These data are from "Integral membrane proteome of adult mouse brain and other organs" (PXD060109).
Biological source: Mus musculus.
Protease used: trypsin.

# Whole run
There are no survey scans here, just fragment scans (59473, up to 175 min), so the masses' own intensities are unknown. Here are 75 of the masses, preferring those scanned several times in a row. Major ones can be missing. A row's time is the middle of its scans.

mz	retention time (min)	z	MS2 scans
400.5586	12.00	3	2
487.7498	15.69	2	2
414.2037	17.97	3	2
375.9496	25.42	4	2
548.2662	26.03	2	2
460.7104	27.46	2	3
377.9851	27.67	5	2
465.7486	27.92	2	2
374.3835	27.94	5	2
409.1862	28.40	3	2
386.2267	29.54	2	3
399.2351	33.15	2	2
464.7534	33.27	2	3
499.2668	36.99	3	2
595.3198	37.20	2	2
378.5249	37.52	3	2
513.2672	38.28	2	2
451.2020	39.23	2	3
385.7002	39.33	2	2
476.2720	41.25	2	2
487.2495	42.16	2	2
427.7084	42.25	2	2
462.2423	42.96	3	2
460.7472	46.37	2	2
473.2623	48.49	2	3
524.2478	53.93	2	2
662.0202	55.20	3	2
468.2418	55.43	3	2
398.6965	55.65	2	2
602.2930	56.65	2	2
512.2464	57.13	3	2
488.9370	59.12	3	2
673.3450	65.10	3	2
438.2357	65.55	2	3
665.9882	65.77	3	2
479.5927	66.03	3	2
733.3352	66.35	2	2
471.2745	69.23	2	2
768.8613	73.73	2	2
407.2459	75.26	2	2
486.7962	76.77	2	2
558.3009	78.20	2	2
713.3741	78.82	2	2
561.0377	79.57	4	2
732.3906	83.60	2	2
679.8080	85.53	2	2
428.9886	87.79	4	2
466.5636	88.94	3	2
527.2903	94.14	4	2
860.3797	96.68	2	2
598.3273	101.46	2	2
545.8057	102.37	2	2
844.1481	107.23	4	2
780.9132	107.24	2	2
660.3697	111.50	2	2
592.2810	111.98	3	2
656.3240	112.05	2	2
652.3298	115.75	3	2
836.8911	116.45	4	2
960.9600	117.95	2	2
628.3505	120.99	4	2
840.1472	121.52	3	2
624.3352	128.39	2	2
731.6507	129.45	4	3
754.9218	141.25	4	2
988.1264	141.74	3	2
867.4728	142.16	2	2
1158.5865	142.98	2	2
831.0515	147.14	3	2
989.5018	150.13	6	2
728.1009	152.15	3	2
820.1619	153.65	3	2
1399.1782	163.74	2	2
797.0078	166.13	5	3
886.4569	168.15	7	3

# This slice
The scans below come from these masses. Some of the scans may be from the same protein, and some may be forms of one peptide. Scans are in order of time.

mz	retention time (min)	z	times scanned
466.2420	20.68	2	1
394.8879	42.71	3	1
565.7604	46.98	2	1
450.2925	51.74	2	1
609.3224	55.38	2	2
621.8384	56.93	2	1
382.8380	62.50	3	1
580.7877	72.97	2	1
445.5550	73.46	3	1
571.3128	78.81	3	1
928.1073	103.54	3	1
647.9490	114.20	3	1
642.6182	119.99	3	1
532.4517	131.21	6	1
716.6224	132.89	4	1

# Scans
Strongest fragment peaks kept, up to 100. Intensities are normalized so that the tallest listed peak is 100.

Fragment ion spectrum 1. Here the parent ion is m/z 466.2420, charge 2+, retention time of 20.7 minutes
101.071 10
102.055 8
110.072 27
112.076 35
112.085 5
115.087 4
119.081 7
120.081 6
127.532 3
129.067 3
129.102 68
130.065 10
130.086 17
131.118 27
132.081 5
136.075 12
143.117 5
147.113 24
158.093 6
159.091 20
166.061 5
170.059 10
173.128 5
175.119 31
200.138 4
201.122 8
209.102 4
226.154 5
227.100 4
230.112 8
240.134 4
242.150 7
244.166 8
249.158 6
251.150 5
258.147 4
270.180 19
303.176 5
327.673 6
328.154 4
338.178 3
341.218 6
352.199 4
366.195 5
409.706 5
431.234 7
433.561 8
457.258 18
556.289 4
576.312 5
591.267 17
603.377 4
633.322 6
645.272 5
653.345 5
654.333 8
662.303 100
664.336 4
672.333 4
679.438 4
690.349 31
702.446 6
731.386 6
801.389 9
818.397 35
Rank 1: no reliable match

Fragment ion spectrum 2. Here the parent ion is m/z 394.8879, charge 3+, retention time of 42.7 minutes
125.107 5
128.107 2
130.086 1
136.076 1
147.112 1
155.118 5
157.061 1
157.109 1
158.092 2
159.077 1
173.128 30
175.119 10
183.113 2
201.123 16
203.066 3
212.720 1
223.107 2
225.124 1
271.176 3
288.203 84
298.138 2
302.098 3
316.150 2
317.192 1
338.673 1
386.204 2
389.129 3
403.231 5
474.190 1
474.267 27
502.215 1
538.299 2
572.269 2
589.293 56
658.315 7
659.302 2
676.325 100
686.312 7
Rank 1: no confident match

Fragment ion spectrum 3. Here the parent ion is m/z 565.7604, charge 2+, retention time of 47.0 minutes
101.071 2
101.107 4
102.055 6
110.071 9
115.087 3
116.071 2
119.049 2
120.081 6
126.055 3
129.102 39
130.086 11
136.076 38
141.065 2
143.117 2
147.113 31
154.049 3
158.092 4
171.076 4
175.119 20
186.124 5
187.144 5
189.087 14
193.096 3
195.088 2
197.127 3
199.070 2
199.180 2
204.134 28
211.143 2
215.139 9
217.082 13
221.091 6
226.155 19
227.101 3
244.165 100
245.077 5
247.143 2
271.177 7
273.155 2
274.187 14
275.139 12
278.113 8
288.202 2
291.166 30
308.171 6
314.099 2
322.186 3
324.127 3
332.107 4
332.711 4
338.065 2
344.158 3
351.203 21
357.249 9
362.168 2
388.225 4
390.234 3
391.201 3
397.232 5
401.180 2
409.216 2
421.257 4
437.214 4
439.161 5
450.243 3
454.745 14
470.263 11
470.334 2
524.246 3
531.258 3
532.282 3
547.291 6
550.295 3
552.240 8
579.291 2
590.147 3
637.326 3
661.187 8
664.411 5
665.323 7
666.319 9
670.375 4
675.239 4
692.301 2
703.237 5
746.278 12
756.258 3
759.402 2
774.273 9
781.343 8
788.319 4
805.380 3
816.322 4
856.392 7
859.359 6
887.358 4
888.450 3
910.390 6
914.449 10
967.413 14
Rank 1: AC[+47.9847]DEGHIIPK
Confidence: 90%
From: Isovaleryl-CoA dehydrogenase, mitochondrial (Ivd, Q9JHI5)
Peak labels: 101.107 = immonium K, 102.055 = immonium E, 110.071 = immonium H, 129.102 = y1-H2O, 130.086 = y1-NH3, 147.113 = y1, 226.155 = y2-H2O, 244.165 = y2, 308.171 = int. GHI, 332.711 = y6²⁺, 338.065 = b3, 357.249 = y3, 388.225 = y7-H2O²⁺, 397.232 = y7²⁺, 421.257 = int. GHII, 437.214 = int. EGHI, 454.745 = y8²⁺, 470.334 = y4, 661.187 = b6, 664.411 = y6, 746.278 = a7, 756.258 = b7-H2O, 774.273 = b7, 859.359 = a8, 887.358 = b8

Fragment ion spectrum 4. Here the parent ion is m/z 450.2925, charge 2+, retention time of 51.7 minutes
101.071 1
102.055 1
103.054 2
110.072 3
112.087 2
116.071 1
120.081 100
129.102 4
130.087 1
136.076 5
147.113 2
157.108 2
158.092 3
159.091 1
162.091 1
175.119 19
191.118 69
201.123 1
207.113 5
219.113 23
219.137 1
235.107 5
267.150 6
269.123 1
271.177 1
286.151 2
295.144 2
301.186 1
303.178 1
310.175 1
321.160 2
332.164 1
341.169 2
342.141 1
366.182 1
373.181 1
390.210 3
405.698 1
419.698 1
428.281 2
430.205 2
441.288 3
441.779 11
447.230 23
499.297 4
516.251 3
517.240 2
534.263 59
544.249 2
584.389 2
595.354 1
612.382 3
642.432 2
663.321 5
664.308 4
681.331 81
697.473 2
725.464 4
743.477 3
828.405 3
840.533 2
Rank 1: RTLQILR
Confidence: 90%
From: NADH dehydrogenase [ubiquinone] 1 alpha subcomplex subunit 13 (Ndufa13, Q9ERS2) (or a close relative)
Peak labels: 101.071 = immonium Q, 112.087 = immonium R-NH3, 157.108 = y1-H2O, 158.092 = y1-NH3, 175.119 = y1, 271.177 = y2-NH3, 441.288 = precursor-H2O²⁺, 441.779 = precursor-NH3²⁺, 499.297 = b4, 584.389 = a5, 595.354 = b5-NH3, 612.382 = b5, 642.432 = y5, 697.473 = a6, 725.464 = b6, 743.477 = y6
Further peaks fit a co-eluting peptide: AFFSGSQR, 2+, precursor 450.22. Ions: 219.113 = b2, 303.178 = y2, 366.182 = b3, 390.210 = y3, 447.230 = y4, 534.263 = y5, 681.331 = y6

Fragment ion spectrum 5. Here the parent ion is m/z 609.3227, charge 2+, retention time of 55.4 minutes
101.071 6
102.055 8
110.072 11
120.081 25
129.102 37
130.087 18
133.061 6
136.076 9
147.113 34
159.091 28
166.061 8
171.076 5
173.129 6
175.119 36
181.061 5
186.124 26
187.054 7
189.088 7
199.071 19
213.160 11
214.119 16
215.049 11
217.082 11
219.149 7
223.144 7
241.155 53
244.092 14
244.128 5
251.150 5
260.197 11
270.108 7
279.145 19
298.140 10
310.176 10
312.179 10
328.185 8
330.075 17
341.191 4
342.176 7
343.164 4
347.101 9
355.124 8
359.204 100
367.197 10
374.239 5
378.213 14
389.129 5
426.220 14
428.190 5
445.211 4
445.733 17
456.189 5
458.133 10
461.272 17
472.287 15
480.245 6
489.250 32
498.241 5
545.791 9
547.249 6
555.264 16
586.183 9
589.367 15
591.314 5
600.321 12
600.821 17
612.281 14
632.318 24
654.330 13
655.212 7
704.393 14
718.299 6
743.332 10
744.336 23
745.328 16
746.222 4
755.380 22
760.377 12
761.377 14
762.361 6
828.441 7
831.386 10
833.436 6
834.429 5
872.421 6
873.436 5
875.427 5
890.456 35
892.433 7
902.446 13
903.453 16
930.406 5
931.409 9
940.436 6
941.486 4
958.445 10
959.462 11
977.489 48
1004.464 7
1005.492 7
Rank 1: [+27.9949]-VLSGEDKSNIK
Confidence: 85%
Also possible: another sequence or form 15%
From: Hemoglobin subunit alpha (Hba, P01942) (or a close relative)
Peak labels: 102.055 = immonium E, 129.102 = y1-H2O, 130.087 = y1-NH3, 147.113 = y1, 213.160 = a2, 223.144 = b2-H2O, 241.155 = b2, 260.197 = y2, 310.176 = b3-H2O, 328.185 = b3, 367.197 = b4-H2O, 374.239 = y3, 389.129 = int. SGED, 445.733 = y8²⁺, 461.272 = y4, 480.245 = y9-H2O²⁺, 489.250 = y9²⁺, 545.791 = y10²⁺, 589.367 = y5, 600.321 = precursor-H2O²⁺, 600.821 = precursor-H2O²⁺ M+1, 704.393 = y6, 833.436 = y7, 873.436 = y8-NH3, 890.456 = y8, 940.436 = b9-H2O, 958.445 = b9, 977.489 = y9

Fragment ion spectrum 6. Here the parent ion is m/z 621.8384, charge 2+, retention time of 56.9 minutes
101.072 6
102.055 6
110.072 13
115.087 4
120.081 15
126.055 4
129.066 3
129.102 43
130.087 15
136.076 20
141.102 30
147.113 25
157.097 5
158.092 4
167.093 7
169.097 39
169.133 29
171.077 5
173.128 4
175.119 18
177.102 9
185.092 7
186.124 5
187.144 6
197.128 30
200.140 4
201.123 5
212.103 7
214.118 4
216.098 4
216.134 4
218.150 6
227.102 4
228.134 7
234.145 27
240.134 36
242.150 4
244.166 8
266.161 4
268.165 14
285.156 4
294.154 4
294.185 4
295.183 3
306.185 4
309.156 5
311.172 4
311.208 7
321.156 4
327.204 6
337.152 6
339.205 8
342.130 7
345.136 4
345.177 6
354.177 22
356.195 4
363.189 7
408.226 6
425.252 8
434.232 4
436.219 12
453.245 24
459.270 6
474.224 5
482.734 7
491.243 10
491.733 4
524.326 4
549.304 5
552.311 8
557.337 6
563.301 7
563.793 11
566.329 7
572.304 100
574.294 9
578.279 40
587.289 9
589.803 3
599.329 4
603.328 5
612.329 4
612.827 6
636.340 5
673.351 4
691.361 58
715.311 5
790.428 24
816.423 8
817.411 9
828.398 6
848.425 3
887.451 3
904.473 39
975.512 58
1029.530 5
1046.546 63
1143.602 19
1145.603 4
Rank 1: VPAANVLSQESK
Confidence: 99%
From: Isovaleryl-CoA dehydrogenase, mitochondrial (Ivd, Q9JHI5)
Peak labels: 101.072 = immonium Q, 102.055 = immonium E, 129.102 = y1-H2O, 130.087 = y1-NH3, 141.102 = int. PA-CO, 147.113 = y1, 169.097 = int. PA, 169.133 = a2, 173.128 = int. LS-CO, 186.124 = int. NV-CO, 197.128 = b2, 201.123 = int. LS, 214.118 = int. NV, 216.098 = int. SQ, 216.134 = y2-H2O, 234.145 = y2, 240.134 = int. PAA, 268.165 = b3, 285.156 = int. ANV, 311.208 = a4, 327.204 = int. NVL, 339.205 = b4, 345.177 = y3-H2O, 354.177 = int. PAAN, 356.195 = int. AANV, 363.189 = y3, 425.252 = a5, 436.219 = b5-NH3, 453.245 = b5, 474.224 = y4-NH3, 491.243 = y4, 552.311 = b6, 563.301 = y11-H2O²⁺, 563.793 = y11-NH3²⁺, 566.329 = int. PAANVL, 572.304 = y11²⁺, 578.279 = y5, 612.827 = precursor-H2O²⁺, 673.351 = y6-H2O, 691.361 = y6, 790.428 = y7, 887.451 = y8-NH3, 904.473 = y8, 975.512 = y9, 1029.530 = y10-NH3, 1046.546 = y10, 1143.602 = y11

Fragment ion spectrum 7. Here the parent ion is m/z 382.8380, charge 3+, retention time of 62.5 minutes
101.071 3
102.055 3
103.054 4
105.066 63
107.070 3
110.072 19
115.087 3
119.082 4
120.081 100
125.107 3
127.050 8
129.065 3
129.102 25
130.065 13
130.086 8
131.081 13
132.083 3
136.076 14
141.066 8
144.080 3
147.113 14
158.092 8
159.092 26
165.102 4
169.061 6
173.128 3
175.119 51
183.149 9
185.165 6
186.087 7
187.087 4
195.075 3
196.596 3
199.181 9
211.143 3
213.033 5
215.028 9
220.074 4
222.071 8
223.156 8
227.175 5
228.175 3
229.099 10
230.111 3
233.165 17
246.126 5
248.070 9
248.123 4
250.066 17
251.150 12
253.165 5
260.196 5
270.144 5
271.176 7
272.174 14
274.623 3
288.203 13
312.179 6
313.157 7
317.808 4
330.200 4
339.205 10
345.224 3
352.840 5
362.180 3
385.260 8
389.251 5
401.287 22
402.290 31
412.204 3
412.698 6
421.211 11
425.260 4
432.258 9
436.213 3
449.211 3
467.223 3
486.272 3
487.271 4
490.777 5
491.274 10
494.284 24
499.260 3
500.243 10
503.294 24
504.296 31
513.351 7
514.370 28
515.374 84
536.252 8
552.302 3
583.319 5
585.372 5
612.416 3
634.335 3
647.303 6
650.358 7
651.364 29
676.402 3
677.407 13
Rank 1: unassigned

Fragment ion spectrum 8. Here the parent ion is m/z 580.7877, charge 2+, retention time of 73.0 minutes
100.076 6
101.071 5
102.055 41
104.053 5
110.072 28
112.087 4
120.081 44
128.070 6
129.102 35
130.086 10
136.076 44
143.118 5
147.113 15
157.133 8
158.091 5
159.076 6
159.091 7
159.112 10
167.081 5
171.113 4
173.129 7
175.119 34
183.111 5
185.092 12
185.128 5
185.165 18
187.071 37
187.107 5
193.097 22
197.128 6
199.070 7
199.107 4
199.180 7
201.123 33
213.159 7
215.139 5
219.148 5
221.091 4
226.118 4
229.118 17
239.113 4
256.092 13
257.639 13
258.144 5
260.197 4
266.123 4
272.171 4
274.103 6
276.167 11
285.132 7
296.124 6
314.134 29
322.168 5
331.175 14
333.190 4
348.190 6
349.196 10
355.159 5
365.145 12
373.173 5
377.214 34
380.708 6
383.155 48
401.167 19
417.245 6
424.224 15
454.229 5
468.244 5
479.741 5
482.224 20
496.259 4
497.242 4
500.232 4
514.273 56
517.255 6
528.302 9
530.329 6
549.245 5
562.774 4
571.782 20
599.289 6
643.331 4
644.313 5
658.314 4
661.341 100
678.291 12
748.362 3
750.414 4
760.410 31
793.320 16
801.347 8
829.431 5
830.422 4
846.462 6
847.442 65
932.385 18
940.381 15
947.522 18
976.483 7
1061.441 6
Rank 1: [+27.9949]-VGESVFHTTR
Confidence: 90%
From: NADH dehydrogenase [ubiquinone] 1 alpha subcomplex subunit 13 (Ndufa13, Q9ERS2)
Peak labels: 100.076 = a1, 102.055 = immonium E, 110.072 = immonium H, 112.087 = immonium R-NH3, 120.081 = immonium F, 128.070 = b1, 158.091 = y1-NH3, 159.076 = int. GE-CO, 159.112 = int. SV-CO, 167.081 = b2-H2O, 175.119 = y1, 185.092 = b2, 187.071 = int. GE, 187.107 = int. SV, 239.113 = int. HT, 256.092 = int. GES-H2O, 274.103 = int. GES, 276.167 = y2, 285.132 = int. FH, 296.124 = b3-H2O, 314.134 = b3, 322.168 = y5-H2O²⁺, 331.175 = y5²⁺, 373.173 = a4, 377.214 = y3, 380.708 = y6²⁺, 383.155 = b4-H2O, 401.167 = b4, 424.224 = y7²⁺, 479.741 = y8-H2O²⁺, 482.224 = b5-H2O, 496.259 = y4-H2O, 497.242 = y4-NH3, 500.232 = b5, 514.273 = y4, 517.255 = y9²⁺, 571.782 = precursor-H2O²⁺, 643.331 = y5-H2O, 644.313 = y5-NH3, 661.341 = y5, 760.410 = y6, 829.431 = y7-H2O, 830.422 = y7-NH3, 847.442 = y7, 976.483 = y8

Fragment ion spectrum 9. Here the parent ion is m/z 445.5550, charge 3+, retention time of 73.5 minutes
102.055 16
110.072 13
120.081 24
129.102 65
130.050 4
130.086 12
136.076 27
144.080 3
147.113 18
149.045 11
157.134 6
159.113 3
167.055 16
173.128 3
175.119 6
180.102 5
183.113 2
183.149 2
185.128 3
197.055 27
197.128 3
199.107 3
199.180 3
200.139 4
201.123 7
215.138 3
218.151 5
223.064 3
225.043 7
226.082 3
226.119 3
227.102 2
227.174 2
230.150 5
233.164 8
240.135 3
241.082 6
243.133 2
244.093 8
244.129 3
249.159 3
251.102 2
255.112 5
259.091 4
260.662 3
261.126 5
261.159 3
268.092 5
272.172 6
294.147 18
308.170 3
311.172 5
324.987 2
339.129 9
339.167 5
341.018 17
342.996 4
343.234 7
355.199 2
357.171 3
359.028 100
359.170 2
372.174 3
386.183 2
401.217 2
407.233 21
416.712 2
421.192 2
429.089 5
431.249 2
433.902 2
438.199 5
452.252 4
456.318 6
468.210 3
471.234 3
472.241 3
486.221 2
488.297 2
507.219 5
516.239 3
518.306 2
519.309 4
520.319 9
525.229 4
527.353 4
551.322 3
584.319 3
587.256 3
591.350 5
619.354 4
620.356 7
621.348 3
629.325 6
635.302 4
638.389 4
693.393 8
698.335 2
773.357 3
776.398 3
Rank 1: ENLEEEAIIM[+15.9949]K
Confidence: 99%
From: NADH dehydrogenase [ubiquinone] 1 alpha subcomplex subunit 13 (Ndufa13, Q9ERS2)
Peak labels: 102.055 = a1, 129.102 = y1-H2O, 130.086 = y1-NH3, 147.113 = y1, 226.082 = b2-H2O, 230.150 = y2-CH4SO, 244.093 = b2, 260.662 = y4²⁺, 294.147 = y2, 339.167 = b3-H2O, 343.234 = y3-CH4SO, 357.171 = b3, 407.233 = y3, 416.712 = y7-NH3²⁺, 456.318 = y4-CH4SO, 468.210 = b4-H2O, 486.221 = b4, 520.319 = y4, 527.353 = y5-CH4SO, 591.350 = y5
Further peaks fit a co-eluting peptide: VHAYIISYLKK, 3+, precursor 445.60. Ions: 308.170 = b3, 471.234 = b4, 584.319 = b5, 638.389 = y5

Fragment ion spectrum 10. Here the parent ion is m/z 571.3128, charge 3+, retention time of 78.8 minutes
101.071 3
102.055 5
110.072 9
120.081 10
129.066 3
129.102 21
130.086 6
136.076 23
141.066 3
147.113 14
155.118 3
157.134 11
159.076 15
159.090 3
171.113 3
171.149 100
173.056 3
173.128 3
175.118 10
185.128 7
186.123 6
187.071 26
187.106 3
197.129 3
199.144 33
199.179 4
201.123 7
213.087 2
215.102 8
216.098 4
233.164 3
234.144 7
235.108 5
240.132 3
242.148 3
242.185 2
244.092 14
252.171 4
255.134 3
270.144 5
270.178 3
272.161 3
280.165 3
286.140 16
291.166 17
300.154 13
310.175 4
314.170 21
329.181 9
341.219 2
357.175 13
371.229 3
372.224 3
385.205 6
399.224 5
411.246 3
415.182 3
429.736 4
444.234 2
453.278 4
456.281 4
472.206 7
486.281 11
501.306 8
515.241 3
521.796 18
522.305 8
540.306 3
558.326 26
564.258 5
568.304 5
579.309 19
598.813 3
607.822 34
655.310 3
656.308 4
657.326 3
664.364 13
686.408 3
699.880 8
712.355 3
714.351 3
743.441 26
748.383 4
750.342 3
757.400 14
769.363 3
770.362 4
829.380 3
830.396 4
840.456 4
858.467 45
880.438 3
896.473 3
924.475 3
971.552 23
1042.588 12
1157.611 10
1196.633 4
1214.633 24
Rank 1: unidentified

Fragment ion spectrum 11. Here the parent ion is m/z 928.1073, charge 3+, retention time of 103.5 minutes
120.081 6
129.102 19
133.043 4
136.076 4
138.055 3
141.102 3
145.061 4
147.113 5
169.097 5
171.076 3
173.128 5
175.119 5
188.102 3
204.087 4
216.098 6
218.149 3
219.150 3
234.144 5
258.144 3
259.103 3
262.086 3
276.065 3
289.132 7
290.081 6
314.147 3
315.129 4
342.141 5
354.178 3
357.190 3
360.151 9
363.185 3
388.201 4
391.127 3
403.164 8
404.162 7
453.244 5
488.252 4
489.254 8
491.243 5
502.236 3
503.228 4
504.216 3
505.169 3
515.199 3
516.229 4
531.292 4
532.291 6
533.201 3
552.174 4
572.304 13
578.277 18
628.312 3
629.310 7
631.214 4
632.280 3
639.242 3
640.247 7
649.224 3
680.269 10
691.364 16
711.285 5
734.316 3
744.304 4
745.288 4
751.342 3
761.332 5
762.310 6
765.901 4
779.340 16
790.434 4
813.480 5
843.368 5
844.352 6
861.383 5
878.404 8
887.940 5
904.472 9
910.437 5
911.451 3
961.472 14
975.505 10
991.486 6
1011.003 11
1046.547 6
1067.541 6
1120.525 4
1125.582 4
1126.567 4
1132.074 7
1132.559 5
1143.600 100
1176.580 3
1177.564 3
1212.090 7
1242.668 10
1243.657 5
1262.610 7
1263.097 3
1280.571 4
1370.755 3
Against scan 6, this peptide measures about 1539.64 Da heavier. Recurring here: scan 6's y5, y6, y7, y8, y9, y10, y11 and y11²⁺.
Rank 1: GSNTC[+57.0215]ELVFEDC[+57.0215]KVPAANVLSQESK
Confidence: 99%
From: Isovaleryl-CoA dehydrogenase, mitochondrial (Ivd, Q9JHI5)
Peak labels: 120.081 = immonium F, 129.102 = y1-H2O, 133.043 = immonium C(cam), 141.102 = int. PA-CO, 145.061 = b2, 147.113 = y1, 169.097 = int. PA, 188.102 = int. NT-CO, 216.098 = int. NT, 234.144 = y2, 259.103 = b3, 262.086 = int. TC[+57.0215], 276.065 = int. DC[+57.0215], 289.132 = int. C[+57.0215]K, 290.081 = int. C[+57.0215]E, 342.141 = b4-H2O, 354.178 = int. PAAN, 360.151 = b4, 363.185 = y3, 388.201 = int. C[+57.0215]KV, 391.127 = int. TC[+57.0215]E, 403.164 = int. C[+57.0215]EL, 404.162 = int. DC[+57.0215]K, 453.244 = int. PAANV, 488.252 = y9²⁺, 491.243 = y4, 502.236 = int. C[+57.0215]ELV, 503.228 = int. DC[+57.0215]KV, 505.169 = int. NTC[+57.0215]E, 533.201 = int. EDC[+57.0215]K, 552.174 = int. FEDC[+57.0215], 572.304 = y11²⁺, 578.277 = y5, 631.214 = b6-H2O, 649.224 = b6, 691.364 = y6, 734.316 = a7, 744.304 = b7-H2O, 745.288 = b7-NH3, 762.310 = b7, 765.901 = y14²⁺, 790.434 = y7, 843.368 = b8-H2O, 844.352 = b8-NH3, 861.383 = b8, 887.940 = y16²⁺, 904.472 = y8, 961.472 = y17²⁺, 975.505 = y9, 1011.003 = y18²⁺, 1046.547 = y10, 1067.541 = y19²⁺, 1125.582 = y11-H2O, 1126.567 = y11-NH3, 1132.074 = y20²⁺, 1143.600 = y11, 1212.090 = y21²⁺, 1242.668 = y12, 1262.610 = y22²⁺, 1370.755 = y13

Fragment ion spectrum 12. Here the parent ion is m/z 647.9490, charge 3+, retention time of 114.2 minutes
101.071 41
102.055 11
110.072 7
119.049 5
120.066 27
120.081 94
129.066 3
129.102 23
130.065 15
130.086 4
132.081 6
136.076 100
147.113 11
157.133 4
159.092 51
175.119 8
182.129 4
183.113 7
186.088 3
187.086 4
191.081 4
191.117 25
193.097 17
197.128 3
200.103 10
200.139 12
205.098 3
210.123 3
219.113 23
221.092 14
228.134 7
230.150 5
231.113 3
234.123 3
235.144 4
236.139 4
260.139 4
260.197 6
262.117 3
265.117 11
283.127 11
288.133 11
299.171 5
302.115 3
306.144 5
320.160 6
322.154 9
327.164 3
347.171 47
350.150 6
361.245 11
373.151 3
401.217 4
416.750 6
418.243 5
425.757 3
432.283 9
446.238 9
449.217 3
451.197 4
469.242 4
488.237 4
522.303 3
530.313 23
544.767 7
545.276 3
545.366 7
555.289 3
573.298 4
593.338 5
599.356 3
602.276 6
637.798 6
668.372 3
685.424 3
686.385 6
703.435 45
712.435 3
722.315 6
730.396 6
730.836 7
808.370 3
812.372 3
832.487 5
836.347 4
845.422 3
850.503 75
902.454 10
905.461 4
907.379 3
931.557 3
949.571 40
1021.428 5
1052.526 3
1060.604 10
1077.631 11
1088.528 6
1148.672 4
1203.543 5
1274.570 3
Rank 1: TKEEM[+15.9949]SNANFGFTWYT
Confidence: 99%
From: NADH dehydrogenase [ubiquinone] 1 alpha subcomplex subunit 13 (Ndufa13, Q9ERS2)
Peak labels: 102.055 = y1-H2O, 120.066 = y1, 120.081 = immonium F, 136.076 = immonium Y, 159.092 = immonium W, 230.150 = b2, 265.117 = y2-H2O, 283.127 = y2, 288.133 = int. GFT-H2O, 306.144 = int. GFT, 451.197 = y3-H2O, 488.237 = b4, 722.315 = b6, 836.347 = b7, 907.379 = b8, 1021.428 = b9
Further peaks fit a co-eluting peptide: FAQVFGTLATLK, 2+, precursor 648.37. Ions: 147.113 = y1, 219.113 = b2, 260.197 = y2, 347.171 = b3, 361.245 = y3, 432.283 = y4, 446.238 = b4, 545.366 = y5, 703.435 = y7, 850.503 = y8, 949.571 = y9, 1077.631 = y10, 1148.672 = y11

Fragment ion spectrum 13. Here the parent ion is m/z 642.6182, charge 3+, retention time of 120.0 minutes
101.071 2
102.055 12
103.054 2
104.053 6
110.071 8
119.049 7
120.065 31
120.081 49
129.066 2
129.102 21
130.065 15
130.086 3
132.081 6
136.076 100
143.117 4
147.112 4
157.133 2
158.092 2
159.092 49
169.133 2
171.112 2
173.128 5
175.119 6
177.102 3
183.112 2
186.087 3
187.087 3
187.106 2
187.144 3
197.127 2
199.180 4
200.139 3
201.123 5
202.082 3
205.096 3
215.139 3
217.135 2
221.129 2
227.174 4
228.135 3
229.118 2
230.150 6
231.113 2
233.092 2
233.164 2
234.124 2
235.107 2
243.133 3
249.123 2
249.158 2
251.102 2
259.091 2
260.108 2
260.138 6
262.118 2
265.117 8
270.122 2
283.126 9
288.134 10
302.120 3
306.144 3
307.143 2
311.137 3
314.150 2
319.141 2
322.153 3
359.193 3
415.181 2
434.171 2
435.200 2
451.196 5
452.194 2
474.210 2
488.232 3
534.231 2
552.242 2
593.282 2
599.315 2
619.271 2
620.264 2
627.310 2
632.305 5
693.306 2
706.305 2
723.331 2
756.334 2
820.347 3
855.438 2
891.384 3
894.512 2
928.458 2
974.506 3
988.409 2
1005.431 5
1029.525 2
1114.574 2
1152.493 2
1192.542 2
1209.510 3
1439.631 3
Compared with scan 12, this peptide measures about 15.99 Da lighter. Recurring here: that scan's b2, b4, y1 and y2. Moved by the same mass: that scan's b7 to 820.347, b8 to 891.384, b9 to 1005.431.
Rank 1: TKEEMSNANFGFTWYT
Confidence: 99%
From: NADH dehydrogenase [ubiquinone] 1 alpha subcomplex subunit 13 (Ndufa13, Q9ERS2)
Peak labels: 102.055 = y1-H2O, 104.053 = immonium M, 120.065 = y1, 120.081 = immonium F, 136.076 = immonium Y, 158.092 = int. NA-CO, 159.092 = immonium W, 177.102 = int. FG-CO, 186.087 = int. NA, 202.082 = int. SN, 205.096 = int. FG, 221.129 = int. FT-CO, 230.150 = b2, 231.113 = int. FT-H2O, 234.124 = int. NF-CO, 249.123 = int. FT, 259.091 = int. EE, 260.138 = int. TW-CO, 262.118 = int. NF, 265.117 = y2-H2O, 270.122 = int. TW-H2O, 283.126 = y2, 288.134 = int. TW, 306.144 = int. GFT, 319.141 = int. NFG, 359.193 = b3, 435.200 = int. FTW, 451.196 = y3-H2O, 488.232 = b4, 552.242 = y4-H2O, 619.271 = b5, 706.305 = b6, 756.334 = y6-H2O, 820.347 = b7, 891.384 = b8, 988.409 = b9-NH3, 1005.431 = b9, 1152.493 = b10, 1209.510 = b11, 1439.631 = b13-H2O

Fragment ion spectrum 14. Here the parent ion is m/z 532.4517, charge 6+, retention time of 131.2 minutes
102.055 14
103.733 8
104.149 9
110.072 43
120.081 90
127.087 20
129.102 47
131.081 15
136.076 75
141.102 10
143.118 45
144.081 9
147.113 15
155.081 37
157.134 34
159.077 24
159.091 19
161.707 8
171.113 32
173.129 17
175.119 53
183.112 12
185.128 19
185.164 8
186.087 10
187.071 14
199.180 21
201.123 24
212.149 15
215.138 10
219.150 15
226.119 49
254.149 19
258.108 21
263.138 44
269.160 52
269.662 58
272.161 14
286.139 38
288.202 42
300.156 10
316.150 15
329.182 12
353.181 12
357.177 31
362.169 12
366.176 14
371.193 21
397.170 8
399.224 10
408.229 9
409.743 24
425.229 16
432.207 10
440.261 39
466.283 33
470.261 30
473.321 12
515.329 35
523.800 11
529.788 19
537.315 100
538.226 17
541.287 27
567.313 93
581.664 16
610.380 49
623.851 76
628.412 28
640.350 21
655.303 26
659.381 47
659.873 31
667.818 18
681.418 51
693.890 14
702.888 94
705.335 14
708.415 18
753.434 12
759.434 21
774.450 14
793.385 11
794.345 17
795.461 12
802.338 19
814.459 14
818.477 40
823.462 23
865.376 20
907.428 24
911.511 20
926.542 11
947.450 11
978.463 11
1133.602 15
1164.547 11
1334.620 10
Rank 1: VADALANAAGHLDDLPGALSALSDLHAHK[+57.0215]LR
Confidence: 75%
Also possible: VADALANAAGHLDDLPGALSALSDLHAH[+57.0215]KLR 10%
From: a variant or close relative of Hemoglobin subunit alpha (Hba, P01942)
Peak labels for the first candidate: 110.072 = immonium H, 143.118 = a2, 171.113 = b2, 175.119 = y1, 226.119 = int. PGA, 254.149 = int. ALS-H2O, 258.108 = int. ADA, 272.161 = int. ALS, 286.139 = b3, 288.202 = y2, 300.156 = int. DAL, 316.150 = int. LSD, 329.182 = a4, 357.177 = b4, 366.176 = int. HLD, 371.193 = int. ADAL, 409.743 = y6²⁺, 466.283 = y7²⁺, 470.261 = b5, 473.321 = y3, 523.800 = y8²⁺, 567.313 = y9²⁺, 581.664 = y16³⁺, 610.380 = y4, 623.851 = y10²⁺, 659.381 = y11²⁺, 667.818 = b14²⁺, 681.418 = y5, 693.890 = y12-H2O²⁺, 702.888 = y12²⁺, 759.434 = y13²⁺, 814.459 = y15-H2O²⁺, 818.477 = y6, 823.462 = y15²⁺, 1133.602 = y9, 1334.620 = b14

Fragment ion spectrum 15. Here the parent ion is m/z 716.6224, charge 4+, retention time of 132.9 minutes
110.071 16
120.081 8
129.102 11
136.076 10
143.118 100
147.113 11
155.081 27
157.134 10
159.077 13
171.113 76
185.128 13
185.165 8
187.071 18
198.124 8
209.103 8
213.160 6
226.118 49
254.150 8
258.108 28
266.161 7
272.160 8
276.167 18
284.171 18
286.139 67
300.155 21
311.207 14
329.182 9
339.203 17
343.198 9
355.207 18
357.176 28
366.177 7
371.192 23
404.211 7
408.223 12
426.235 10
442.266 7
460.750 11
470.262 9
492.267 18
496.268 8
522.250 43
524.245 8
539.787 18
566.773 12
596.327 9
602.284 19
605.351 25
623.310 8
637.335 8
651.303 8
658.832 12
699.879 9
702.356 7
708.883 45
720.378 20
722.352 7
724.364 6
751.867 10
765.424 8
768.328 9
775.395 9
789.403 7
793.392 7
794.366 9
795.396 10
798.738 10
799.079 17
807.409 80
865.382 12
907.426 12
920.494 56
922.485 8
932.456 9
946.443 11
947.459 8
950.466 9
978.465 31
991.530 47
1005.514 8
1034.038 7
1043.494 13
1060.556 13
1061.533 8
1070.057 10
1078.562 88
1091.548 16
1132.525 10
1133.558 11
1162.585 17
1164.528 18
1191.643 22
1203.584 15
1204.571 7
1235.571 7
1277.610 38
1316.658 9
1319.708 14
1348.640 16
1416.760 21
Rank 1: VADALANAAGHLDDLPGALSALSDLHAHK
Confidence: 99%
From: a variant or close relative of Hemoglobin subunit alpha (Hba, P01942)
Peak labels: 110.071 = immonium H, 129.102 = y1-H2O, 143.118 = a2, 147.113 = y1, 155.081 = int. PG, 157.134 = int. AL-CO, 159.077 = int. SA, 171.113 = b2, 185.128 = int. AL, 187.071 = int. AD, 209.103 = int. HA, 226.118 = int. PGA, 254.150 = int. ALS-H2O, 258.108 = int. ADA, 266.161 = y2-H2O, 272.160 = int. ALS, 284.171 = y2, 286.139 = b3, 300.155 = int. DAL, 329.182 = a4, 339.203 = int. LPGA, 343.198 = int. ALSA, 355.207 = y3, 357.176 = b4, 366.177 = int. HLD, 371.192 = int. ADAL, 404.211 = y7²⁺, 426.235 = int. PGALS, 442.266 = a5, 460.750 = y8²⁺, 470.262 = b5, 492.267 = y4, 496.268 = y9²⁺, 539.787 = y10²⁺, 596.327 = y11²⁺, 605.351 = y5, 637.335 = b7-H2O, 699.879 = y14-H2O²⁺, 708.883 = y14²⁺, 720.378 = y6, 724.364 = b15²⁺, 765.424 = y15²⁺, 789.403 = y7-H2O, 798.738 = y24³⁺, 799.079 = y24³⁺ M+1, 807.409 = y7, 920.494 = y8, 991.530 = y9, 1005.514 = y19²⁺, 1034.038 = y20²⁺, 1060.556 = y10-H2O, 1061.533 = y10-NH3, 1078.562 = y10, 1191.643 = y11, 1319.708 = y13, 1416.760 = y14

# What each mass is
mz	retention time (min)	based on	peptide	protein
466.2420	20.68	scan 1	unlabelled	-
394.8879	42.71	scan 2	unlabelled	-
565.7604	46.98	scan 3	AC[+47.9847]DEGHIIPK	Ivd
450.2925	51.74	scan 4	RTLQILR	Ndufa13 (or a close relative)
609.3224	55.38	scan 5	[+27.9949]-VLSGEDKSNIK	Hba (or a close relative)
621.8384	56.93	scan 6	VPAANVLSQESK	Ivd
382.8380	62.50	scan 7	unlabelled	-
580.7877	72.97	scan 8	[+27.9949]-VGESVFHTTR	Ndufa13
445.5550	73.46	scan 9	ENLEEEAIIM[+15.9949]K	Ndufa13
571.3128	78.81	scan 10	unlabelled	-
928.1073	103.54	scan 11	GSNTC[+57.0215]ELVFEDC[+57.0215]KVPAANVLSQESK	Ivd
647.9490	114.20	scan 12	TKEEM[+15.9949]SNANFGFTWYT	Ndufa13
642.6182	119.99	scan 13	TKEEMSNANFGFTWYT	Ndufa13
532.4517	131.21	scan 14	VADALANAAGHLDDLPGALSALSDLHAHK[+57.0215]LR (site uncertain)	a variant or close relative of Hba
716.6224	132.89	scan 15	VADALANAAGHLDDLPGALSALSDLHAHK	a variant or close relative of Hba

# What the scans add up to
- Scans 3, 6 and 11: 3 peptides of Isovaleryl-CoA dehydrogenase, mitochondrial (Ivd, Q9JHI5). These scans cover residues 248-272 and 347-356 of its 424 residues.
- Scans 4, 8, 9, 12 and 13: 4 peptides of NADH dehydrogenase [ubiquinone] 1 alpha subcomplex subunit 13 (Ndufa13, Q9ERS2). These scans cover residues 82-99, 106-115 and 129-144 of its 144 residues. 1 of the peptides could also come from a close relative.
- Scans 5, 14 and 15: 3 peptides of Hemoglobin subunit alpha (Hba, P01942) or of its close relatives.